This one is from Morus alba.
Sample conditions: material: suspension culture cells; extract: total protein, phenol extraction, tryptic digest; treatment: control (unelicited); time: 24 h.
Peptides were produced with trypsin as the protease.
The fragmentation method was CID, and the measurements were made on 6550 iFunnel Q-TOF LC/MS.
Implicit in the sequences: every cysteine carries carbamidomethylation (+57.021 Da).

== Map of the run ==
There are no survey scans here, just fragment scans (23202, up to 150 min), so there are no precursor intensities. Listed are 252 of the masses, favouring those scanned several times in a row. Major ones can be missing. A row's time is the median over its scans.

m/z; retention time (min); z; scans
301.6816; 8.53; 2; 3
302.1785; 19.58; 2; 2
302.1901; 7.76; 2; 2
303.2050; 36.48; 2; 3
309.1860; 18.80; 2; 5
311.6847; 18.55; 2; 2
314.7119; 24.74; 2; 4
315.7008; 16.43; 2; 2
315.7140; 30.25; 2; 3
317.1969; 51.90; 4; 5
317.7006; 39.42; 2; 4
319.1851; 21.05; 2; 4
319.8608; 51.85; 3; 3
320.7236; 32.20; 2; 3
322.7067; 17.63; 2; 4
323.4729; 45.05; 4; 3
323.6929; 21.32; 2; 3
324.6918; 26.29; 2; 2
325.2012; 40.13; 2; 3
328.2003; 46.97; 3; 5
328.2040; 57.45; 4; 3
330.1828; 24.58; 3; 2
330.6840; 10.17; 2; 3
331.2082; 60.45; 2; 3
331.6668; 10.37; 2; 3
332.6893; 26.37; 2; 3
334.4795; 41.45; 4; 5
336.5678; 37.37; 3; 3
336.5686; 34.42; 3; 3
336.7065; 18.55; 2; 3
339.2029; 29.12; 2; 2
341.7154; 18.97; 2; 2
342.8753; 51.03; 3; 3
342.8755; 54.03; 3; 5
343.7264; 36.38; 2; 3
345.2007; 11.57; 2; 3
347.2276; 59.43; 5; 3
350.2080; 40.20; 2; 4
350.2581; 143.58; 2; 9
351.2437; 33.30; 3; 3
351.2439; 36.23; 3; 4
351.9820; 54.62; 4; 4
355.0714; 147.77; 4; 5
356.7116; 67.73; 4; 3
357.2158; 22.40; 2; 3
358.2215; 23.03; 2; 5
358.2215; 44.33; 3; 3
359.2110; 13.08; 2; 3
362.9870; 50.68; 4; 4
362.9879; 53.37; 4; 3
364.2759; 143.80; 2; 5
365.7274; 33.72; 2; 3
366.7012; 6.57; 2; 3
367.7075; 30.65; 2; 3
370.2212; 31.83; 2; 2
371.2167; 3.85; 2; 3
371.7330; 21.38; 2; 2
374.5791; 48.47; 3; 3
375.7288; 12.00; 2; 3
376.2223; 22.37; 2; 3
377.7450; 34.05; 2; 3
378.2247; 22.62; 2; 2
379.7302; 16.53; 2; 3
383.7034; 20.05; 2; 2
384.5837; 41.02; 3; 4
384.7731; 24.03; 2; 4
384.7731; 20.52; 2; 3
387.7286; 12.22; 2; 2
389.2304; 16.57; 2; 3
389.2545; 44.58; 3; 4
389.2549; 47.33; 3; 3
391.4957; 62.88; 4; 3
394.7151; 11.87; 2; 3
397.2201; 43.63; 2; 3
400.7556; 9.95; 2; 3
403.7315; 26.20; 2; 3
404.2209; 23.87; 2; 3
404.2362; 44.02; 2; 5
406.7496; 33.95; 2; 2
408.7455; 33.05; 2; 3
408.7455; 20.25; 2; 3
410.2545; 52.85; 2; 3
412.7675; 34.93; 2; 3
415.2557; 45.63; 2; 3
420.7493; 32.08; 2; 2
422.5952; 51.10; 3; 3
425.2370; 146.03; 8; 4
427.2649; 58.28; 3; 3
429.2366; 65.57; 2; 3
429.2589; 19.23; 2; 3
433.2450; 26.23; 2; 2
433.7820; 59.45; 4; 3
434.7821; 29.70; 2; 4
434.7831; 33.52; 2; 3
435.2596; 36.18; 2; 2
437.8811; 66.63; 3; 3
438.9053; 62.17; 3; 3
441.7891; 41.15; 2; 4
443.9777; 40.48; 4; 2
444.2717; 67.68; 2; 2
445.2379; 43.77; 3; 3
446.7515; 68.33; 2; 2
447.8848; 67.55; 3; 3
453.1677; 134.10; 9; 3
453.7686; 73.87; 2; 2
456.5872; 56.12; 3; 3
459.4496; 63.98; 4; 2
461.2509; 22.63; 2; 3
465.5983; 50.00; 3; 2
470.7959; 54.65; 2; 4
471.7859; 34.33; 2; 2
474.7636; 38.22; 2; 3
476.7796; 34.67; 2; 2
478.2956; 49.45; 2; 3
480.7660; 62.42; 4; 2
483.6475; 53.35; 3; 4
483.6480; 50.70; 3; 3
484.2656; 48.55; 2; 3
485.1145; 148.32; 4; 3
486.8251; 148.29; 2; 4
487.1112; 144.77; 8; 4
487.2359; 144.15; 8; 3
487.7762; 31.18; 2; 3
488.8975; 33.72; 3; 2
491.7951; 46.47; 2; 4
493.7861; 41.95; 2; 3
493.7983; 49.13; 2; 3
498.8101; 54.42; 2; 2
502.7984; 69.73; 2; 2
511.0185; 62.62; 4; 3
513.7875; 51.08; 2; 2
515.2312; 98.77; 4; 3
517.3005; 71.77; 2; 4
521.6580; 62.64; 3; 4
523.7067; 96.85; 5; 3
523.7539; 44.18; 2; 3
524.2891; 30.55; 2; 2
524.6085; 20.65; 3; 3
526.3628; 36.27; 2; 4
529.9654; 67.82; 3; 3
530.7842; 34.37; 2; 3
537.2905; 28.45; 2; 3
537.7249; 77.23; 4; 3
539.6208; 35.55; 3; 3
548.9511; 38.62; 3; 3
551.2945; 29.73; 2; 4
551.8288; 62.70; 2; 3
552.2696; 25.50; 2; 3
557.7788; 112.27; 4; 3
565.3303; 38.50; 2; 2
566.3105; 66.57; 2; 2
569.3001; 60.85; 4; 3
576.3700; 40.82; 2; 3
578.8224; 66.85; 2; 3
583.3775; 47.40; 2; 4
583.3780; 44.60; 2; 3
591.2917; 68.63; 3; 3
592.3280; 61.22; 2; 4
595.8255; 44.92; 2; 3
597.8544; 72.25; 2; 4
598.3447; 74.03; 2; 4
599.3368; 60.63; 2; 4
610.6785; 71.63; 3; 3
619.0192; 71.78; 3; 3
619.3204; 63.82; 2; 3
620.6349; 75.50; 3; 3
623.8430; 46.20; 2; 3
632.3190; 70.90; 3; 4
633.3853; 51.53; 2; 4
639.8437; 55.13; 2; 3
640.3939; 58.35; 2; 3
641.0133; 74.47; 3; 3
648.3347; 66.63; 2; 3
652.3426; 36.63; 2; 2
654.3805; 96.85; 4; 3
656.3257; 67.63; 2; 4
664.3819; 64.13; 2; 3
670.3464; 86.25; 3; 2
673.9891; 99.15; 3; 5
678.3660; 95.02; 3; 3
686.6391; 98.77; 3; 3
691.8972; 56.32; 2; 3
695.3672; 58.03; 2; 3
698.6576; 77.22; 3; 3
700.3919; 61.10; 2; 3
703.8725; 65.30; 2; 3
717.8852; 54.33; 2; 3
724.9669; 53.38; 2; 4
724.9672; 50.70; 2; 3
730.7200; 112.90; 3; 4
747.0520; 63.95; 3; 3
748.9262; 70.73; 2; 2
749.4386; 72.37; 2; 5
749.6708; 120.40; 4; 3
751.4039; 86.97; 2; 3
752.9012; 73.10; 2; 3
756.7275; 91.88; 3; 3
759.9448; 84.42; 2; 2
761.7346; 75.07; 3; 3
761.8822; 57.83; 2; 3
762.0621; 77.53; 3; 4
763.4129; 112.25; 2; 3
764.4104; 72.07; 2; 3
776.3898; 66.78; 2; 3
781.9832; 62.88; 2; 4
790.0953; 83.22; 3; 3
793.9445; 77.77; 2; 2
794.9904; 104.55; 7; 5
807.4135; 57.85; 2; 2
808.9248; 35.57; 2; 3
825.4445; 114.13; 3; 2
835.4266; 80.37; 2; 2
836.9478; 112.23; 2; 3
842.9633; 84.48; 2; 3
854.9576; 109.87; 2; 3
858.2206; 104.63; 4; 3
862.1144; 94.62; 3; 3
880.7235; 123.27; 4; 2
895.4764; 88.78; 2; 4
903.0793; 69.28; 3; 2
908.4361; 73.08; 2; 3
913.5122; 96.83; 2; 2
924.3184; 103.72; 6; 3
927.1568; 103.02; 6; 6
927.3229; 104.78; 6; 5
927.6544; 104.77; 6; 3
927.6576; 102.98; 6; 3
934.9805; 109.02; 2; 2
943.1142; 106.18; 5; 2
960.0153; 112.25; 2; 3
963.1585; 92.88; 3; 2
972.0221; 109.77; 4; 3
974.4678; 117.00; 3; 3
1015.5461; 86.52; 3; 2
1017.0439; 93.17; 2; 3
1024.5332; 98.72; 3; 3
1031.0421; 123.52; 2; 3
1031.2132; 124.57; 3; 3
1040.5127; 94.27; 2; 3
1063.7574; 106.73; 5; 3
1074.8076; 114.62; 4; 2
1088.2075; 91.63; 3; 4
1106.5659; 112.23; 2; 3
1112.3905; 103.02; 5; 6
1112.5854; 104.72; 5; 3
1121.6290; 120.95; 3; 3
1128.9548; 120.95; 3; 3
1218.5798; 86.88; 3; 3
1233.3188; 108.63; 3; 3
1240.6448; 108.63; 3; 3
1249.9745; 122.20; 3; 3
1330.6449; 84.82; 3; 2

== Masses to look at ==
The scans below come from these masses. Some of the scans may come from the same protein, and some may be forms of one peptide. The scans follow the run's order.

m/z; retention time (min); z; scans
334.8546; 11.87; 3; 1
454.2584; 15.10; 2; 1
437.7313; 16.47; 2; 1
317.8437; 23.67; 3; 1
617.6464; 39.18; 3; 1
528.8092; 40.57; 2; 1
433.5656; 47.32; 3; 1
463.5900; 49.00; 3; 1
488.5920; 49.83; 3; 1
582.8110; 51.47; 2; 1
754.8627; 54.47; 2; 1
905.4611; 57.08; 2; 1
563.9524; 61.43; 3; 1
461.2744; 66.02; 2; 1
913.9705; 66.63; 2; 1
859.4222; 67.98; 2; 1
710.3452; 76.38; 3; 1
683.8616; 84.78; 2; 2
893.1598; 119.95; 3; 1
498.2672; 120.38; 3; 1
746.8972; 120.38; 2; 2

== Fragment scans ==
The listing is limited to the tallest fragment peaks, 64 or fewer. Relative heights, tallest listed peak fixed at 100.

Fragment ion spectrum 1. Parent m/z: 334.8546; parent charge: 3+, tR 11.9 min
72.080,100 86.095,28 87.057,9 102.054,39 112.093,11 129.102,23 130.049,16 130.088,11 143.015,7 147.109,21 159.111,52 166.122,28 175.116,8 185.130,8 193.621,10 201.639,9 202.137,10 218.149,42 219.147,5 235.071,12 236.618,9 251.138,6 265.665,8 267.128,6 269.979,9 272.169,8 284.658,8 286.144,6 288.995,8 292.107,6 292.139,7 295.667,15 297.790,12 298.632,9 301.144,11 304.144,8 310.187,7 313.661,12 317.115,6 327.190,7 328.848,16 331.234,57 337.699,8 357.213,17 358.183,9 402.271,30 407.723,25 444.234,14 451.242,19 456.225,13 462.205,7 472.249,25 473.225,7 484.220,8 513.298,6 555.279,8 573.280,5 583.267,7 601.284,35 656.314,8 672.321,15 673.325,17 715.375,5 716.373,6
Putative peptide: KEVDEAIAK 98%
Matched peaks: {"y2": 218.149, "y3": 331.234, "y3++": 166.122, "y4": 402.271, "y4++": 201.639, "b3": 357.213, "b5": 601.284, "b5++": 301.144, "b6": 672.321, "y1-H2O": 129.102, "y1-NH3": 130.088, "y5-H2O": 513.298, "b5-H2O": 583.267, "b5-H2O++": 292.139, "p-H2O+++": 328.848, "AI internal": 185.130, "imm(V)": 72.080, "imm(L/I)": 86.095, "imm(E)": 102.054}

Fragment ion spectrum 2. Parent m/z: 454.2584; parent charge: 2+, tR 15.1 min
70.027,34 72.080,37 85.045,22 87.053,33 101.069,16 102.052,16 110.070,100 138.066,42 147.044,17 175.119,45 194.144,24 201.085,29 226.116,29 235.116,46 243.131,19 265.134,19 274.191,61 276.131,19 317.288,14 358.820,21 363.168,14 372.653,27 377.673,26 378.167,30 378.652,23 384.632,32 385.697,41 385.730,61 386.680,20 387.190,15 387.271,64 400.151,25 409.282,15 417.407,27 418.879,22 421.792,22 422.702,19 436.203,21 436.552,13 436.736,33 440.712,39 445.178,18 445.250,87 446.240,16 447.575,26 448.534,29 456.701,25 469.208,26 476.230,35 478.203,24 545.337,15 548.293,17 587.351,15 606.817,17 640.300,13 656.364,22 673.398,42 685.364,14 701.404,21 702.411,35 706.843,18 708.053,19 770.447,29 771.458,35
Putative peptide: HPQISAVR 98%
Matched peaks: {"y1": 175.119, "y2": 274.191, "y5": 545.337, "y6": 673.398, "y7": 770.447, "y7++": 385.730, "b2": 235.116, "y6-NH3": 656.364, "p-H2O++": 445.250, "imm(V)": 72.080, "imm(H)": 110.070}

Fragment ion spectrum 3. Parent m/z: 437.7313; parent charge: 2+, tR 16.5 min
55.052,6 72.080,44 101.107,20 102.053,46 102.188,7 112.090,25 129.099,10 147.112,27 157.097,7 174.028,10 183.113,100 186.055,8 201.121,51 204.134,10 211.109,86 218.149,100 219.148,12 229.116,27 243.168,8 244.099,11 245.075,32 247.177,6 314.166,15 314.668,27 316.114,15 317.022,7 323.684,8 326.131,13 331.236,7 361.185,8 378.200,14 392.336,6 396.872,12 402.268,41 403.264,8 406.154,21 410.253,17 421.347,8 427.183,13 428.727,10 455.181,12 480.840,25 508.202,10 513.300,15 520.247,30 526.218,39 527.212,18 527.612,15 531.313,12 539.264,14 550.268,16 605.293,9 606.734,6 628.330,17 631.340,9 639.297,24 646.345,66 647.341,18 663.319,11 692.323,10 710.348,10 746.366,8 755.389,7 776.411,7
Relative to scan 1, the neutral mass is about 128.09 Da lighter. The peaks in common include scan 1's y2, y3 and y4. Moved by the same mass: scan 1's b3 to 229.116 (b2 here).
Putative peptide: EVDEAIAK 99%
Matched peaks: {"y1": 147.112, "y2": 218.149, "y3": 331.236, "y4": 402.268, "y5": 531.313, "y6": 646.345, "b2": 229.116, "y5-H2O": 513.300, "y6-H2O": 628.330, "y6-H2O++": 314.668, "b2-H2O": 211.109, "b3-H2O": 326.131, "b4-H2O": 455.181, "b5-H2O": 526.218, "b6-H2O": 639.297, "b7-H2O": 710.348, "a1": 102.053, "a2": 201.121, "p-H2O++": 428.727, "DE internal": 245.075, "DEA internal": 316.114, "imm(V)": 72.080, "imm(K)": 101.107}

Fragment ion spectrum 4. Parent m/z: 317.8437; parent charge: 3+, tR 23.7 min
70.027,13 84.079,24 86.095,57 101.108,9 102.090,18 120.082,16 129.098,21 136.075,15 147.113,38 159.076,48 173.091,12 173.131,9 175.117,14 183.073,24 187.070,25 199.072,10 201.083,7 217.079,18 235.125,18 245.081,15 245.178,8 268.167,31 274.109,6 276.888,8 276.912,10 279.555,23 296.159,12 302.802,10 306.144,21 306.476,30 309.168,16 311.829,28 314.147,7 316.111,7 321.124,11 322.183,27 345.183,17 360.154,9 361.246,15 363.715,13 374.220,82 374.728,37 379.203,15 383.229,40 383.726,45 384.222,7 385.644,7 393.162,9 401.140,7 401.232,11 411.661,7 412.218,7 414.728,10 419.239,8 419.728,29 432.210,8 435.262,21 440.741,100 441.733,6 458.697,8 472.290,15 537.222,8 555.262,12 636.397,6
Putative peptide: ADEFTLKK 95%
Matched peaks: {"y1": 147.113, "y4++": 245.178, "y5": 636.397, "y6++": 383.229, "y7++": 440.741, "b2": 187.070, "b3": 316.111, "y6-H2O++": 374.220, "a2": 159.076, "imm(K-NH3)": 84.079, "imm(L/I)": 86.095, "imm(K)": 101.108, "imm(F)": 120.082}

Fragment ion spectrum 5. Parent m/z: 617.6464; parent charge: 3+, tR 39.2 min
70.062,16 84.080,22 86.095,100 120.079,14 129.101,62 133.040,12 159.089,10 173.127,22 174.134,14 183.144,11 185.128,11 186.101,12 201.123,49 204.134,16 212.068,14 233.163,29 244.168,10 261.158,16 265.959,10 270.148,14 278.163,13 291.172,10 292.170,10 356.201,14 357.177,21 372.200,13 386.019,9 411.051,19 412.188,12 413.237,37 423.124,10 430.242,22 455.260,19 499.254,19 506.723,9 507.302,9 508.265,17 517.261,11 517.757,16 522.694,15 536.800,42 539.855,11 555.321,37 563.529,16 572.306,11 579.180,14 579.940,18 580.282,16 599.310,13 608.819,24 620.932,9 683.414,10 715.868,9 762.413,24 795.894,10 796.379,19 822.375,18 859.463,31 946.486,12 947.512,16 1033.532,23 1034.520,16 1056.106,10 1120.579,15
Putative peptide: LFCDKDYPEKPPSVR 90%
Matched peaks: {"y5": 555.321, "y5++": 278.163, "y6": 683.414, "y8++": 455.260, "y9++": 536.800, "y12++": 715.868, "y13++": 795.894, "b2": 261.158, "a2": 233.163, "imm(P)": 70.062, "imm(K-NH3)": 84.080, "imm(L/I)": 86.095, "imm(F)": 120.079}

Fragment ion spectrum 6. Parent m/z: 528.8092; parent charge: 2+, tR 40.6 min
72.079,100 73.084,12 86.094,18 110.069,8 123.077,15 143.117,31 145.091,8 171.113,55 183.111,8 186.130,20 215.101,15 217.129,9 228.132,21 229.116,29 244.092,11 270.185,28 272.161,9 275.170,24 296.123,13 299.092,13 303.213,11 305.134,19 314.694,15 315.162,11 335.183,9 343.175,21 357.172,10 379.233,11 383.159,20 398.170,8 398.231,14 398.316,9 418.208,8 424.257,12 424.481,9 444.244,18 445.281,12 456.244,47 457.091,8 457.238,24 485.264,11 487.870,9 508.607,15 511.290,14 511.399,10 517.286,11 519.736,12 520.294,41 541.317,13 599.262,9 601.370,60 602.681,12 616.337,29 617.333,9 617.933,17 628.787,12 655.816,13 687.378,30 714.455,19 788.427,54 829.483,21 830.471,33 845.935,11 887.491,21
Putative peptide: GAVDLGVAVQK 99%
Matched peaks: {"y2": 275.170, "y4": 445.281, "y6": 601.370, "y7": 714.455, "y8": 829.483, "b3": 228.132, "b5": 456.244, "p-NH3++": 520.294, "LGV internal": 270.185, "imm(V)": 72.079, "imm(L/I)": 86.094, "imm(V) 13C": 73.084}

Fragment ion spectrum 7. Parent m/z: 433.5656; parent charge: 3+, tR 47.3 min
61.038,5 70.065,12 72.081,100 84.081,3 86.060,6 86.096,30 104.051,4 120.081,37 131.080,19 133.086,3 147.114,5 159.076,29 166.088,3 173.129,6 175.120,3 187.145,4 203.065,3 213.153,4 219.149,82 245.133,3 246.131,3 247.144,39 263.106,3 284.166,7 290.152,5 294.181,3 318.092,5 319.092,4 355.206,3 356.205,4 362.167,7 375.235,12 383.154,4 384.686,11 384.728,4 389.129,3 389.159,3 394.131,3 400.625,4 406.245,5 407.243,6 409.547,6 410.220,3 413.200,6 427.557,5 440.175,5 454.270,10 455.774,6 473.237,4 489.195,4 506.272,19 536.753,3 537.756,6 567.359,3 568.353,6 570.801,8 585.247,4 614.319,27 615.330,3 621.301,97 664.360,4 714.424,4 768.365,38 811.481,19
Putative peptide: ASDDVPFIVAHK 99%
Matched peaks: {"y1": 147.114, "y2": 284.166, "y3": 355.206, "y4": 454.270, "y5": 567.359, "y6": 714.424, "y7": 811.481, "y7++": 406.245, "y8++": 455.774, "y10++": 570.801, "y11++": 614.319, "b2": 159.076, "b4": 389.129, "b6": 585.247, "a2": 131.080, "p-H2O+++": 427.557, "SD internal": 203.065, "SDD internal": 318.092, "imm(P)": 70.065, "imm(V)": 72.081, "imm(K-NH3)": 84.081, "imm(L/I)": 86.096, "imm(F)": 120.081}

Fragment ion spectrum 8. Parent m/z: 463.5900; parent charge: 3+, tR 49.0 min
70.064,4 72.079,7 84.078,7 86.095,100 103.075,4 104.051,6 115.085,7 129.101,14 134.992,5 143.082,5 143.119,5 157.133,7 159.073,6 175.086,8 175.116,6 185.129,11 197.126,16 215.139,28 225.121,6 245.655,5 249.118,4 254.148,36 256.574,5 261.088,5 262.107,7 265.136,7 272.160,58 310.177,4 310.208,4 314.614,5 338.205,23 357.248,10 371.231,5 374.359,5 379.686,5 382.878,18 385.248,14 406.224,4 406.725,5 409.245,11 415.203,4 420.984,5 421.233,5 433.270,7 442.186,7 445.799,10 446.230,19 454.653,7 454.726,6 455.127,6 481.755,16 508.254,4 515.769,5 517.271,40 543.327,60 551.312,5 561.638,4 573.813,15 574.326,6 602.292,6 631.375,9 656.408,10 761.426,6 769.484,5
Putative peptide: ELLAAMEAADVKK 90%
Matched peaks: {"y6": 631.375, "y8++": 446.230, "y9++": 481.755, "y10++": 517.271, "y11++": 573.813, "y11+++": 382.878, "y1-H2O": 129.101, "y3-NH3": 357.248, "y5-NH3++": 272.160, "b2-H2O": 225.121, "b3-H2O": 338.205, "b4-H2O": 409.245, "a2": 215.139, "AA internal": 143.082, "LA-CO internal": 157.133, "LA internal": 185.129, "ME internal": 261.088, "imm(V)": 72.079, "imm(L/I)": 86.095, "imm(M)": 104.051}

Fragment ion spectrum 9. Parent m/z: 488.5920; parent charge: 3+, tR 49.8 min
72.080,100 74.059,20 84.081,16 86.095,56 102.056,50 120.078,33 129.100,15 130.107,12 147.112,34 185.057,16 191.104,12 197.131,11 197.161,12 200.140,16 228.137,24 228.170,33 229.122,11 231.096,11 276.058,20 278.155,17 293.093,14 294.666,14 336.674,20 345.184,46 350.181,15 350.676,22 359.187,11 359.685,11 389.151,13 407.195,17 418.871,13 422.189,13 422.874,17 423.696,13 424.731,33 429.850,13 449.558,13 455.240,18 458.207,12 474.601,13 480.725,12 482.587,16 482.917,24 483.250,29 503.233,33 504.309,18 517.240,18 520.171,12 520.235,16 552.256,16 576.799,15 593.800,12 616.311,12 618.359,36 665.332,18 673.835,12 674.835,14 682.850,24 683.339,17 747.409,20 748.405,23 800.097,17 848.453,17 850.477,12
Putative peptide: VKCDLTENLIMK 99%
Matched peaks: {"y1": 147.112, "y1++": 74.059, "y2": 278.155, "y5": 618.359, "y6": 747.409, "y7": 848.453, "y7++": 424.731, "y11++": 682.850, "b2": 228.170, "b4": 503.233, "b5": 616.311, "b6++": 359.187, "b8++": 480.725, "b10++": 593.800, "y11-H2O++": 673.835, "b6-H2O++": 350.181, "b6-NH3++": 350.676, "p-H2O+++": 482.587, "p-NH3+++": 482.917, "TE internal": 231.096, "CDL internal": 389.151, "KCDL internal": 517.240, "imm(V)": 72.080, "imm(K-NH3)": 84.081, "imm(L/I)": 86.095, "imm(E)": 102.056, "p-NH3+++ 13C": 483.250}

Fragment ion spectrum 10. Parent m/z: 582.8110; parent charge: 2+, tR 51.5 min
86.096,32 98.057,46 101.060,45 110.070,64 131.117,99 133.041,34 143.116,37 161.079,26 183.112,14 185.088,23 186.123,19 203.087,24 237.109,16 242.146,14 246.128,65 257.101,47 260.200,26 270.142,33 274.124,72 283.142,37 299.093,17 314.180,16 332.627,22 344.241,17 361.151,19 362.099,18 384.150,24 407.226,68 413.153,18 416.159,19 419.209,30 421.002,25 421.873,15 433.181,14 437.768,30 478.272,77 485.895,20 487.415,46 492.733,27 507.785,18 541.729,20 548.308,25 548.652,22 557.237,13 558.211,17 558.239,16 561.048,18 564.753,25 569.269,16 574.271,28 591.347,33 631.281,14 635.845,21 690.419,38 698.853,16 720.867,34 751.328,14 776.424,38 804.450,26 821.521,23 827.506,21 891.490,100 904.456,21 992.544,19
Putative peptide: LCSNVLAM[+15.9949]IK 99%
Matched peaks: {"y2": 260.200, "y3": 407.226, "y4": 478.272, "y5": 591.347, "y6": 690.419, "y7": 804.450, "y8": 891.490, "b2": 274.124, "b3": 361.151, "b5": 574.271, "b5-NH3": 557.237, "a2": 246.128, "imm(L/I)": 86.096, "imm(C(cam))": 133.041}

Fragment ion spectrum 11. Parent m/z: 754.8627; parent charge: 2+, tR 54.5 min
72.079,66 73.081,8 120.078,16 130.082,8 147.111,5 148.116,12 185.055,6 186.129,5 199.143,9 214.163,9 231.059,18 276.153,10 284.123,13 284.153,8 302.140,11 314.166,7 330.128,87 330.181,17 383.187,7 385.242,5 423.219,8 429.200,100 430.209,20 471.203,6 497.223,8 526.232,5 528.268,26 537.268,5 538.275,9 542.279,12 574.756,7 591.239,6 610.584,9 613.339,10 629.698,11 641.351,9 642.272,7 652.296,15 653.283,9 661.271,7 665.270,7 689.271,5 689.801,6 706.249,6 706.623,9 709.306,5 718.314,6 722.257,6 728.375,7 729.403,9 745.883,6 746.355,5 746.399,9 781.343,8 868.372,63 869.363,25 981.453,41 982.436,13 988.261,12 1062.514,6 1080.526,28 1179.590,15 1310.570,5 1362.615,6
Putative peptide: DDVVVLSEDNFEK 99%
Matched peaks: {"y1": 147.111, "y2": 276.153, "y3": 423.219, "y4": 537.268, "y5": 652.296, "y6": 781.343, "y7": 868.372, "y8": 981.453, "y9": 1080.526, "y10": 1179.590, "b2": 231.059, "b3": 330.128, "b4": 429.200, "b5": 528.268, "b6": 641.351, "b7": 728.375, "b12": 1362.615, "y9-H2O": 1062.514, "a3": 302.140, "p-NH3++": 746.355, "VV internal": 199.143, "imm(V)": 72.079, "imm(F)": 120.078, "imm(V) 13C": 73.081}

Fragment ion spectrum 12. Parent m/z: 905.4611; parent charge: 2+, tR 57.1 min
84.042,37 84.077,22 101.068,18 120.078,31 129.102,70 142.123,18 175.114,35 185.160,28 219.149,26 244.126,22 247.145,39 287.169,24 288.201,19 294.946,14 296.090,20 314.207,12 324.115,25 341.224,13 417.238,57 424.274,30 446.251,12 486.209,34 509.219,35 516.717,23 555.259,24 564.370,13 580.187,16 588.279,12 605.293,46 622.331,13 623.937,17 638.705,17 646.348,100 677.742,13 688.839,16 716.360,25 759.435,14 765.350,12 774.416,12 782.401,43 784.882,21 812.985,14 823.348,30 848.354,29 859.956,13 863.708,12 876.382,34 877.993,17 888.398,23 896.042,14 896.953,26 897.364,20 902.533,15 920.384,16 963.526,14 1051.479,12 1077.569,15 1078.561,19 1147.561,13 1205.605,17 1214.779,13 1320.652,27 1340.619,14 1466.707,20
Putative peptide: VFDKDQNGFISAAELR 99%
Matched peaks: {"y2": 288.201, "y3": 417.238, "y6": 646.348, "y7": 759.435, "y9": 963.526, "y10": 1077.569, "y11": 1205.605, "y12": 1320.652, "y14++": 782.401, "b2": 247.145, "b5": 605.293, "b9": 1051.479, "y13-NH3++": 716.360, "b10-NH3": 1147.561, "b13-NH3++": 688.839, "a2": 219.149, "p-NH3++": 896.953, "imm(F)": 120.078}

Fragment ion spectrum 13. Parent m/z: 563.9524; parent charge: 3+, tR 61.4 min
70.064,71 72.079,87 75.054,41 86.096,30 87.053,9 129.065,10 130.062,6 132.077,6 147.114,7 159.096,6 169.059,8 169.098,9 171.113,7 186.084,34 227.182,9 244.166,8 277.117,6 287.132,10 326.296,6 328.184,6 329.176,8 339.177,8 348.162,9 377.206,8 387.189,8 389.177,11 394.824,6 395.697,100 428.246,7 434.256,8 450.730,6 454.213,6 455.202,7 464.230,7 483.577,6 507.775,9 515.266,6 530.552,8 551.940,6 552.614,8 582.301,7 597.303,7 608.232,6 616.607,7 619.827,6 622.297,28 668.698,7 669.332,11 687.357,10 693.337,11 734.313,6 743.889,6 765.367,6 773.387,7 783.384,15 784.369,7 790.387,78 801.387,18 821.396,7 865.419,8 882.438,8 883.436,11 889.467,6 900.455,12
Putative peptide: GQTWTLNVPAGTSMAR 99%
Matched peaks: {"y4": 464.230, "y6": 622.297, "y7": 693.337, "y8": 790.387, "y8++": 395.697, "y9": 889.467, "b2": 186.084, "b3": 287.132, "b6": 687.357, "b7": 801.387, "b8": 900.455, "y8-NH3++": 387.189, "y14-H2O++": 743.889, "b2-NH3": 169.059, "b4-H2O": 455.202, "b6-H2O": 669.332, "b7-H2O": 783.384, "b7-NH3": 784.369, "b8-H2O": 882.438, "b8-NH3": 883.436, "AG internal": 129.065, "PA internal": 169.098, "imm(P)": 70.064, "imm(V)": 72.079, "imm(L/I)": 86.096}

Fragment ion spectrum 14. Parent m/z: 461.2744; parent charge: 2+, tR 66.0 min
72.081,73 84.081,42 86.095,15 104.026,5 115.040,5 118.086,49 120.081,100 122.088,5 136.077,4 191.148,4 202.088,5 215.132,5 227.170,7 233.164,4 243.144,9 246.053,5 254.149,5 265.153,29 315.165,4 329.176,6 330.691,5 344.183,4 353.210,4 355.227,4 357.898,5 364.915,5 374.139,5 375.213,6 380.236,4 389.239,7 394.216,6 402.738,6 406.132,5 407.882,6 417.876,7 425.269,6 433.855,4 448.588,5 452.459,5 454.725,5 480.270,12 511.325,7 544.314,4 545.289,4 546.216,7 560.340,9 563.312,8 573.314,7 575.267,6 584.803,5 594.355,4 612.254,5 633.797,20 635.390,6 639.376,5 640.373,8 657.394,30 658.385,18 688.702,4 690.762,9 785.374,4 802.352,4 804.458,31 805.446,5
Putative peptide: KNTLSLFV 90%
Matched peaks: {"y1": 118.086, "y2": 265.153, "b2": 243.144, "b5": 544.314, "b6": 657.394, "b7": 804.458, "b7++": 402.738, "y5-H2O": 560.340, "b6-H2O": 639.376, "b6-NH3": 640.373, "b7-NH3++": 394.216, "imm(V)": 72.081, "imm(K-NH3)": 84.081, "imm(L/I)": 86.095, "imm(F)": 120.081}

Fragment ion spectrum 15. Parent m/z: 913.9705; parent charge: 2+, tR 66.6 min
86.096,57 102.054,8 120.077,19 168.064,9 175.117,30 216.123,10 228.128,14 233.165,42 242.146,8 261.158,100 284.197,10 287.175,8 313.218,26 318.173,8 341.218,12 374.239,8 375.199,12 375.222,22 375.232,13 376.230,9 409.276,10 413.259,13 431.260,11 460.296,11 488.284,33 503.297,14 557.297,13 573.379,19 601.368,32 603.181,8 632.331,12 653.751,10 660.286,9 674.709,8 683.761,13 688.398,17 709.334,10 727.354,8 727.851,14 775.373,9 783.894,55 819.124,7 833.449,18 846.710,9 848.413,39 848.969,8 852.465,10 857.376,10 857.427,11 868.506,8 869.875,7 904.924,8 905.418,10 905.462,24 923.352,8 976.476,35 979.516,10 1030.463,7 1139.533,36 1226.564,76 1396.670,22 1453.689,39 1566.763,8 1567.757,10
Putative peptide: LFIGGISYQTDEQSLR 99%
Matched peaks: {"y1": 175.117, "y3": 375.232, "y4": 503.297, "y5": 632.331, "y7": 848.413, "y8": 976.476, "y9": 1139.533, "y10": 1226.564, "y12": 1396.670, "y13": 1453.689, "y13++": 727.354, "y14": 1566.763, "y14++": 783.894, "y15++": 857.427, "b2": 261.158, "b3": 374.239, "b4": 431.260, "b5": 488.284, "b6": 601.368, "b7": 688.398, "b9": 979.516, "y14-NH3++": 775.373, "b4-H2O": 413.259, "b8-H2O": 833.449, "a2": 233.165, "p-NH3++": 905.462, "IGGI internal": 341.218, "FIGG internal": 375.199, "imm(L/I)": 86.096, "imm(E)": 102.054, "y13++ 13C": 727.851, "y14 13C": 1567.757}

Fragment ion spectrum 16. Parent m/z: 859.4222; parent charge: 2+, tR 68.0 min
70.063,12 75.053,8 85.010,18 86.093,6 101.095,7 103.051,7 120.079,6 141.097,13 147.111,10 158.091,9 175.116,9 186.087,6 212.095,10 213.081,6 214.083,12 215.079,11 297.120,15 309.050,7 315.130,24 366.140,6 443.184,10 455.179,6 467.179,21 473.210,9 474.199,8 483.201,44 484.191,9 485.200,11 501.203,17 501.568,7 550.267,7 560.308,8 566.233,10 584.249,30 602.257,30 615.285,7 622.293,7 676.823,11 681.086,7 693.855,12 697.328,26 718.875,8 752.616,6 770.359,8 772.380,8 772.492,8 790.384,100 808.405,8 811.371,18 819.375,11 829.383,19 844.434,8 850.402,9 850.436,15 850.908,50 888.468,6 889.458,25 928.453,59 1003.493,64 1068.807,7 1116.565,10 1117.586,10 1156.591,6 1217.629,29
Compared with scan 13, the neutral mass is about 27.99 Da heavier. Recurring here: scan 13's y6, y8 and y9. Shifted by that mass: that scan's b2 to 214.083, b3 to 315.130, b7 to 829.383, b8 to 928.453.
Putative peptide: [+27.9949]-GQTWTLNVPAGTSMAR 85% or something else 15%
Matched peaks: {"y1": 175.116, "y6": 622.293, "y8": 790.384, "y9": 889.458, "y10": 1003.493, "y11": 1116.565, "y12": 1217.629, "b2": 214.083, "b3": 315.130, "b4": 501.203, "b5": 602.257, "b7": 829.383, "b8": 928.453, "y1-NH3": 158.091, "y8-H2O": 772.380, "y13-NH3++": 693.855, "y15-NH3++": 808.405, "b3-H2O": 297.120, "b4-H2O": 483.201, "b4-NH3": 484.191, "b5-H2O": 584.249, "b6-H2O": 697.328, "b7-H2O": 811.371, "a2": 186.087, "p-H2O++": 850.402, "p-NH3++": 850.908, "imm(P)": 70.063}

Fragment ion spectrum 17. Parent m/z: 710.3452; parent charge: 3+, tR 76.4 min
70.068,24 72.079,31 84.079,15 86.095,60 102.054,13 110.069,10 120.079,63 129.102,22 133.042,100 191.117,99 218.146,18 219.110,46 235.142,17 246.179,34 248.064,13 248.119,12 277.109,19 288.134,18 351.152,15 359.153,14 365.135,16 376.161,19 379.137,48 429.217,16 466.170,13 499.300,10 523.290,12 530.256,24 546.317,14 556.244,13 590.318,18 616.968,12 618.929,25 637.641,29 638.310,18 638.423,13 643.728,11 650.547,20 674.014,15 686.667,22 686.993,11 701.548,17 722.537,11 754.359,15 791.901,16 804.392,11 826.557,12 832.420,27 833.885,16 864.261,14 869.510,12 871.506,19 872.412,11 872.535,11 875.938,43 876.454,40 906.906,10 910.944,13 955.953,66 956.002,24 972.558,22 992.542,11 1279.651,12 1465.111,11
Putative peptide: AFCSGVDLTAAEDVFKGDVK 90%
Matched peaks: {"y2": 246.179, "y5": 546.317, "y12": 1279.651, "y16++": 832.420, "y17++": 875.938, "y18++": 955.953, "y18+++": 637.641, "b2": 219.110, "b3": 379.137, "b4": 466.170, "y1-H2O": 129.102, "a2": 191.117, "SGVD internal": 359.153, "imm(V)": 72.079, "imm(K-NH3)": 84.079, "imm(L/I)": 86.095, "imm(E)": 102.054, "imm(F)": 120.079, "imm(C(cam))": 133.042}

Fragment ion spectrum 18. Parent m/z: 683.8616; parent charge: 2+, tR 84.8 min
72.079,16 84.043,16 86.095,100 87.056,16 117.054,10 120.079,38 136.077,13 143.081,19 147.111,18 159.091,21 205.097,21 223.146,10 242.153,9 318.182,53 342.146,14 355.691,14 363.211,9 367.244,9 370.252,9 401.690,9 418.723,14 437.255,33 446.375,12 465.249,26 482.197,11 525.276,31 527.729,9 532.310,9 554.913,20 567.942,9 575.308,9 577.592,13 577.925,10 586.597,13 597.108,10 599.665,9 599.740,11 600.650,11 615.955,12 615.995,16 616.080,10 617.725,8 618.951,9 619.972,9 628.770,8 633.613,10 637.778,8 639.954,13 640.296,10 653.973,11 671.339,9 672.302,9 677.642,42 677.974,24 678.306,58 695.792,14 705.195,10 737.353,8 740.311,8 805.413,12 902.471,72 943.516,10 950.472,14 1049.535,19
Putative peptide: FGIFPSWGLSQK 99%
Matched peaks: {"y1": 147.111, "y5": 532.310, "y7": 805.413, "y8": 902.471, "y9": 1049.535, "y9++": 525.276, "b2": 205.097, "b3": 318.182, "b4": 465.249, "a4": 437.255, "imm(L/I)": 86.095, "imm(F)": 120.079, "imm(W)": 159.091}

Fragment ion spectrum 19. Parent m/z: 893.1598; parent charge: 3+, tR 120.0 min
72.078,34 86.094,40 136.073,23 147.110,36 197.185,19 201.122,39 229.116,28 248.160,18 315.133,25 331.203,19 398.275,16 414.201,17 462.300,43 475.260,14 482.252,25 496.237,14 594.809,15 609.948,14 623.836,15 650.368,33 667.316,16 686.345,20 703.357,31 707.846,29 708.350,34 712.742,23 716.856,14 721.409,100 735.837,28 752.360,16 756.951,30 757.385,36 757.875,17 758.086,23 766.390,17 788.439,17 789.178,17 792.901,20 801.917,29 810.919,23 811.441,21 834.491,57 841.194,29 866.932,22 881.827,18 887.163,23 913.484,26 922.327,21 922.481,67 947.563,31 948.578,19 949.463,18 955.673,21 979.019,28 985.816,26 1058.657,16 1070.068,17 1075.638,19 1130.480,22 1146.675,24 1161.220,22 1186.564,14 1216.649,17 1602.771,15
Putative peptide: EVVEGQPHNLLESVAQLIASTTLTK 90%
Matched peaks: {"y2": 248.160, "y4": 462.300, "y6": 650.368, "y7": 721.409, "y8": 834.491, "y9": 947.563, "y10": 1075.638, "y11": 1146.675, "b2": 229.116, "b11": 1216.649, "b13++": 716.856, "b14++": 766.390, "b15++": 801.917, "b17++": 922.481, "b18++": 979.019, "b5-H2O": 496.237, "b13-H2O++": 707.846, "b13-NH3++": 708.350, "b14-H2O++": 757.385, "b14-NH3++": 757.875, "b15-H2O++": 792.901, "b17-H2O++": 913.484, "a2": 201.122, "p-H2O+++": 887.163, "imm(V)": 72.078, "imm(L/I)": 86.094}

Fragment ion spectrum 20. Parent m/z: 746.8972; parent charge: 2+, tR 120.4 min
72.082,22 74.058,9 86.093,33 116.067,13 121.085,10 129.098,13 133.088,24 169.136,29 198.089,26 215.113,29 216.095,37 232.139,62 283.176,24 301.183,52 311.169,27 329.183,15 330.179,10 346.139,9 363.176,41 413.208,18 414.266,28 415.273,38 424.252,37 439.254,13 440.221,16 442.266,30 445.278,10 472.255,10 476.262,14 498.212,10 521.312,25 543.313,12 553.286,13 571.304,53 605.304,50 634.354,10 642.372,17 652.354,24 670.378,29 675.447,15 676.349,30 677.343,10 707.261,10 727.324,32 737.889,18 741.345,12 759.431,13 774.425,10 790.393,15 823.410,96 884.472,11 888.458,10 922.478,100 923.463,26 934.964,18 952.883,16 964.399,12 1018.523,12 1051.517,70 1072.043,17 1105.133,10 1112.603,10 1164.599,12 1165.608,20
Putative peptide: GGTLLEVFAELMGR 99%
Matched peaks: {"y2": 232.139, "y3": 363.176, "y4": 476.262, "y5": 605.304, "y6": 676.349, "y7": 823.410, "y8": 922.478, "y9": 1051.517, "y10": 1164.599, "b3": 216.095, "b4": 329.183, "b5": 442.266, "b6": 571.304, "b7": 670.378, "y2-NH3": 215.113, "b3-H2O": 198.089, "b4-H2O": 311.169, "b5-H2O": 424.252, "b6-H2O": 553.286, "b7-H2O": 652.354, "b11-H2O": 1112.603, "a4": 301.183, "a5": 414.266, "a6": 543.313, "p-H2O++": 737.889, "imm(V)": 72.082, "imm(T)": 74.058, "imm(L/I)": 86.093}

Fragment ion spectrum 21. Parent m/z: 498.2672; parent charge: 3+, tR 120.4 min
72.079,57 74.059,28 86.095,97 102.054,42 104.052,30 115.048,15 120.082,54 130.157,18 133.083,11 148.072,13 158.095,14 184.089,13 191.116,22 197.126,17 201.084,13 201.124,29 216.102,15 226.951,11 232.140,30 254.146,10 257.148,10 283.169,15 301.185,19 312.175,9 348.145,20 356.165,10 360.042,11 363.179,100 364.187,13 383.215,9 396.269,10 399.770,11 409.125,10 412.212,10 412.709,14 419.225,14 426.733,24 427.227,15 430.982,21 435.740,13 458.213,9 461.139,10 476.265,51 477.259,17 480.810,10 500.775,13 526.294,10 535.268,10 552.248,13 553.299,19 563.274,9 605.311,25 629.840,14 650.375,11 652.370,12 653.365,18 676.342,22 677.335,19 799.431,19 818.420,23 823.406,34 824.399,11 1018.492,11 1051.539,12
Same neutral mass as scan 20, at another charge and at about the same time. The peaks in common include that scan's b3, y2, y3, y4, y5, y6, y7 and y9.
Putative peptide: GGTLLEVFAELMGR 99%
Matched peaks: {"y2": 232.140, "y3": 363.179, "y4": 476.265, "y5": 605.311, "y6": 676.342, "y7": 823.406, "y7++": 412.212, "y9": 1051.539, "b3": 216.102, "y1-NH3": 158.095, "b6-H2O": 553.299, "b7-H2O": 652.370, "b8-H2O": 799.431, "imm(V)": 72.079, "imm(T)": 74.059, "imm(L/I)": 86.095, "imm(E)": 102.054, "imm(M)": 104.052, "imm(F)": 120.082}

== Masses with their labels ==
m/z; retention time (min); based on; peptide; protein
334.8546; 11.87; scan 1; KEVDEAIAK; Pyruvate dehydrogenase E1 component subunit alpha (W9RNK6)
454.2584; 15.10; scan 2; HPQISAVR; dihydroneopterin aldolase (W9RVJ2)
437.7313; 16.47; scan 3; EVDEAIAK; Pyruvate dehydrogenase E1 component subunit alpha (W9RNK6)
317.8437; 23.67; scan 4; ADEFTLKK; protein disulfide-isomerase (W9R6P5)
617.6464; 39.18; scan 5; LFCDKDYPEKPPSVR; Ubiquitin-conjugating enzyme E2 variant 1C (W9S0B5)
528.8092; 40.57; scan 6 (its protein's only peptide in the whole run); GAVDLGVAVQK; Formate--tetrahydrofolate ligase (W9RTU4) (rests on one peptide)
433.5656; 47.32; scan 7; ASDDVPFIVAHK; Translocon-associated protein subunit beta (W9R8U7)
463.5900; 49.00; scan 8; ELLAAMEAADVKK; Auxin-responsive protein (W9SFC7)
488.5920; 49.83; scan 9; VKCDLTENLIMK; Mitochondrial import receptor subunit TOM40-1-like protein (W9RWE4)
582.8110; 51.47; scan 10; LCSNVLAM[+15.9949]IK; Pectinesterase (W9R269)
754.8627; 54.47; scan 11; DDVVVLSEDNFEK; protein disulfide-isomerase (W9R6P5)
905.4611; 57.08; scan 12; VFDKDQNGFISAAELR; Calmodulin-related protein (W9SI08)
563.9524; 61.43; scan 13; GQTWTLNVPAGTSMAR; Osmotin (V5XVK5)
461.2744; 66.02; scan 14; KNTLSLFV; protein disulfide-isomerase (W9R6P5)
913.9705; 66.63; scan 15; LFIGGISYQTDEQSLR; Glycine-rich RNA-binding protein 2 (W9RRE1)
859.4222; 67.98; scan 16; [+27.9949]-GQTWTLNVPAGTSMAR; Osmotin (V5XVK5)
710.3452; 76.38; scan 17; AFCSGVDLTAAEDVFKGDVK; 3-hydroxybutyryl-CoA dehydratase (W9SEF1)
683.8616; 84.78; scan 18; FGIFPSWGLSQK; 3-hydroxybutyryl-CoA dehydratase (W9SEF1)
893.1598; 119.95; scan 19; EVVEGQPHNLLESVAQLIASTTLTK; dihydroneopterin aldolase (W9RVJ2)
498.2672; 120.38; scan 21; GGTLLEVFAELMGR; Pyruvate dehydrogenase E1 component subunit alpha (W9RNK6)
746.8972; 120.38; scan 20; GGTLLEVFAELMGR; Pyruvate dehydrogenase E1 component subunit alpha (W9RNK6)

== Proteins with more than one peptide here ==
- Scans 1, 3, 20 and 21: 3 peptides of Pyruvate dehydrogenase E1 component subunit alpha (L484_027852, W9RNK6, Morus notabilis). These scans cover residues 61-74 and 278-286 of its 324 residues.
- Scans 2 and 19: 2 peptides of dihydroneopterin aldolase (L484_016900, W9RVJ2, Morus notabilis). These scans cover residues 29-61 of its 92 residues.
- Scans 4, 11 and 14: 3 peptides of protein disulfide-isomerase (L484_001906, W9R6P5, Morus notabilis). These scans cover residues 25-37 and 346-360 of its 360 residues.
- Scans 17 and 18: 2 peptides of 3-hydroxybutyryl-CoA dehydratase (L484_009258, W9SEF1, Morus notabilis). These scans cover residues 65-84 and 138-149 of its 265 residues.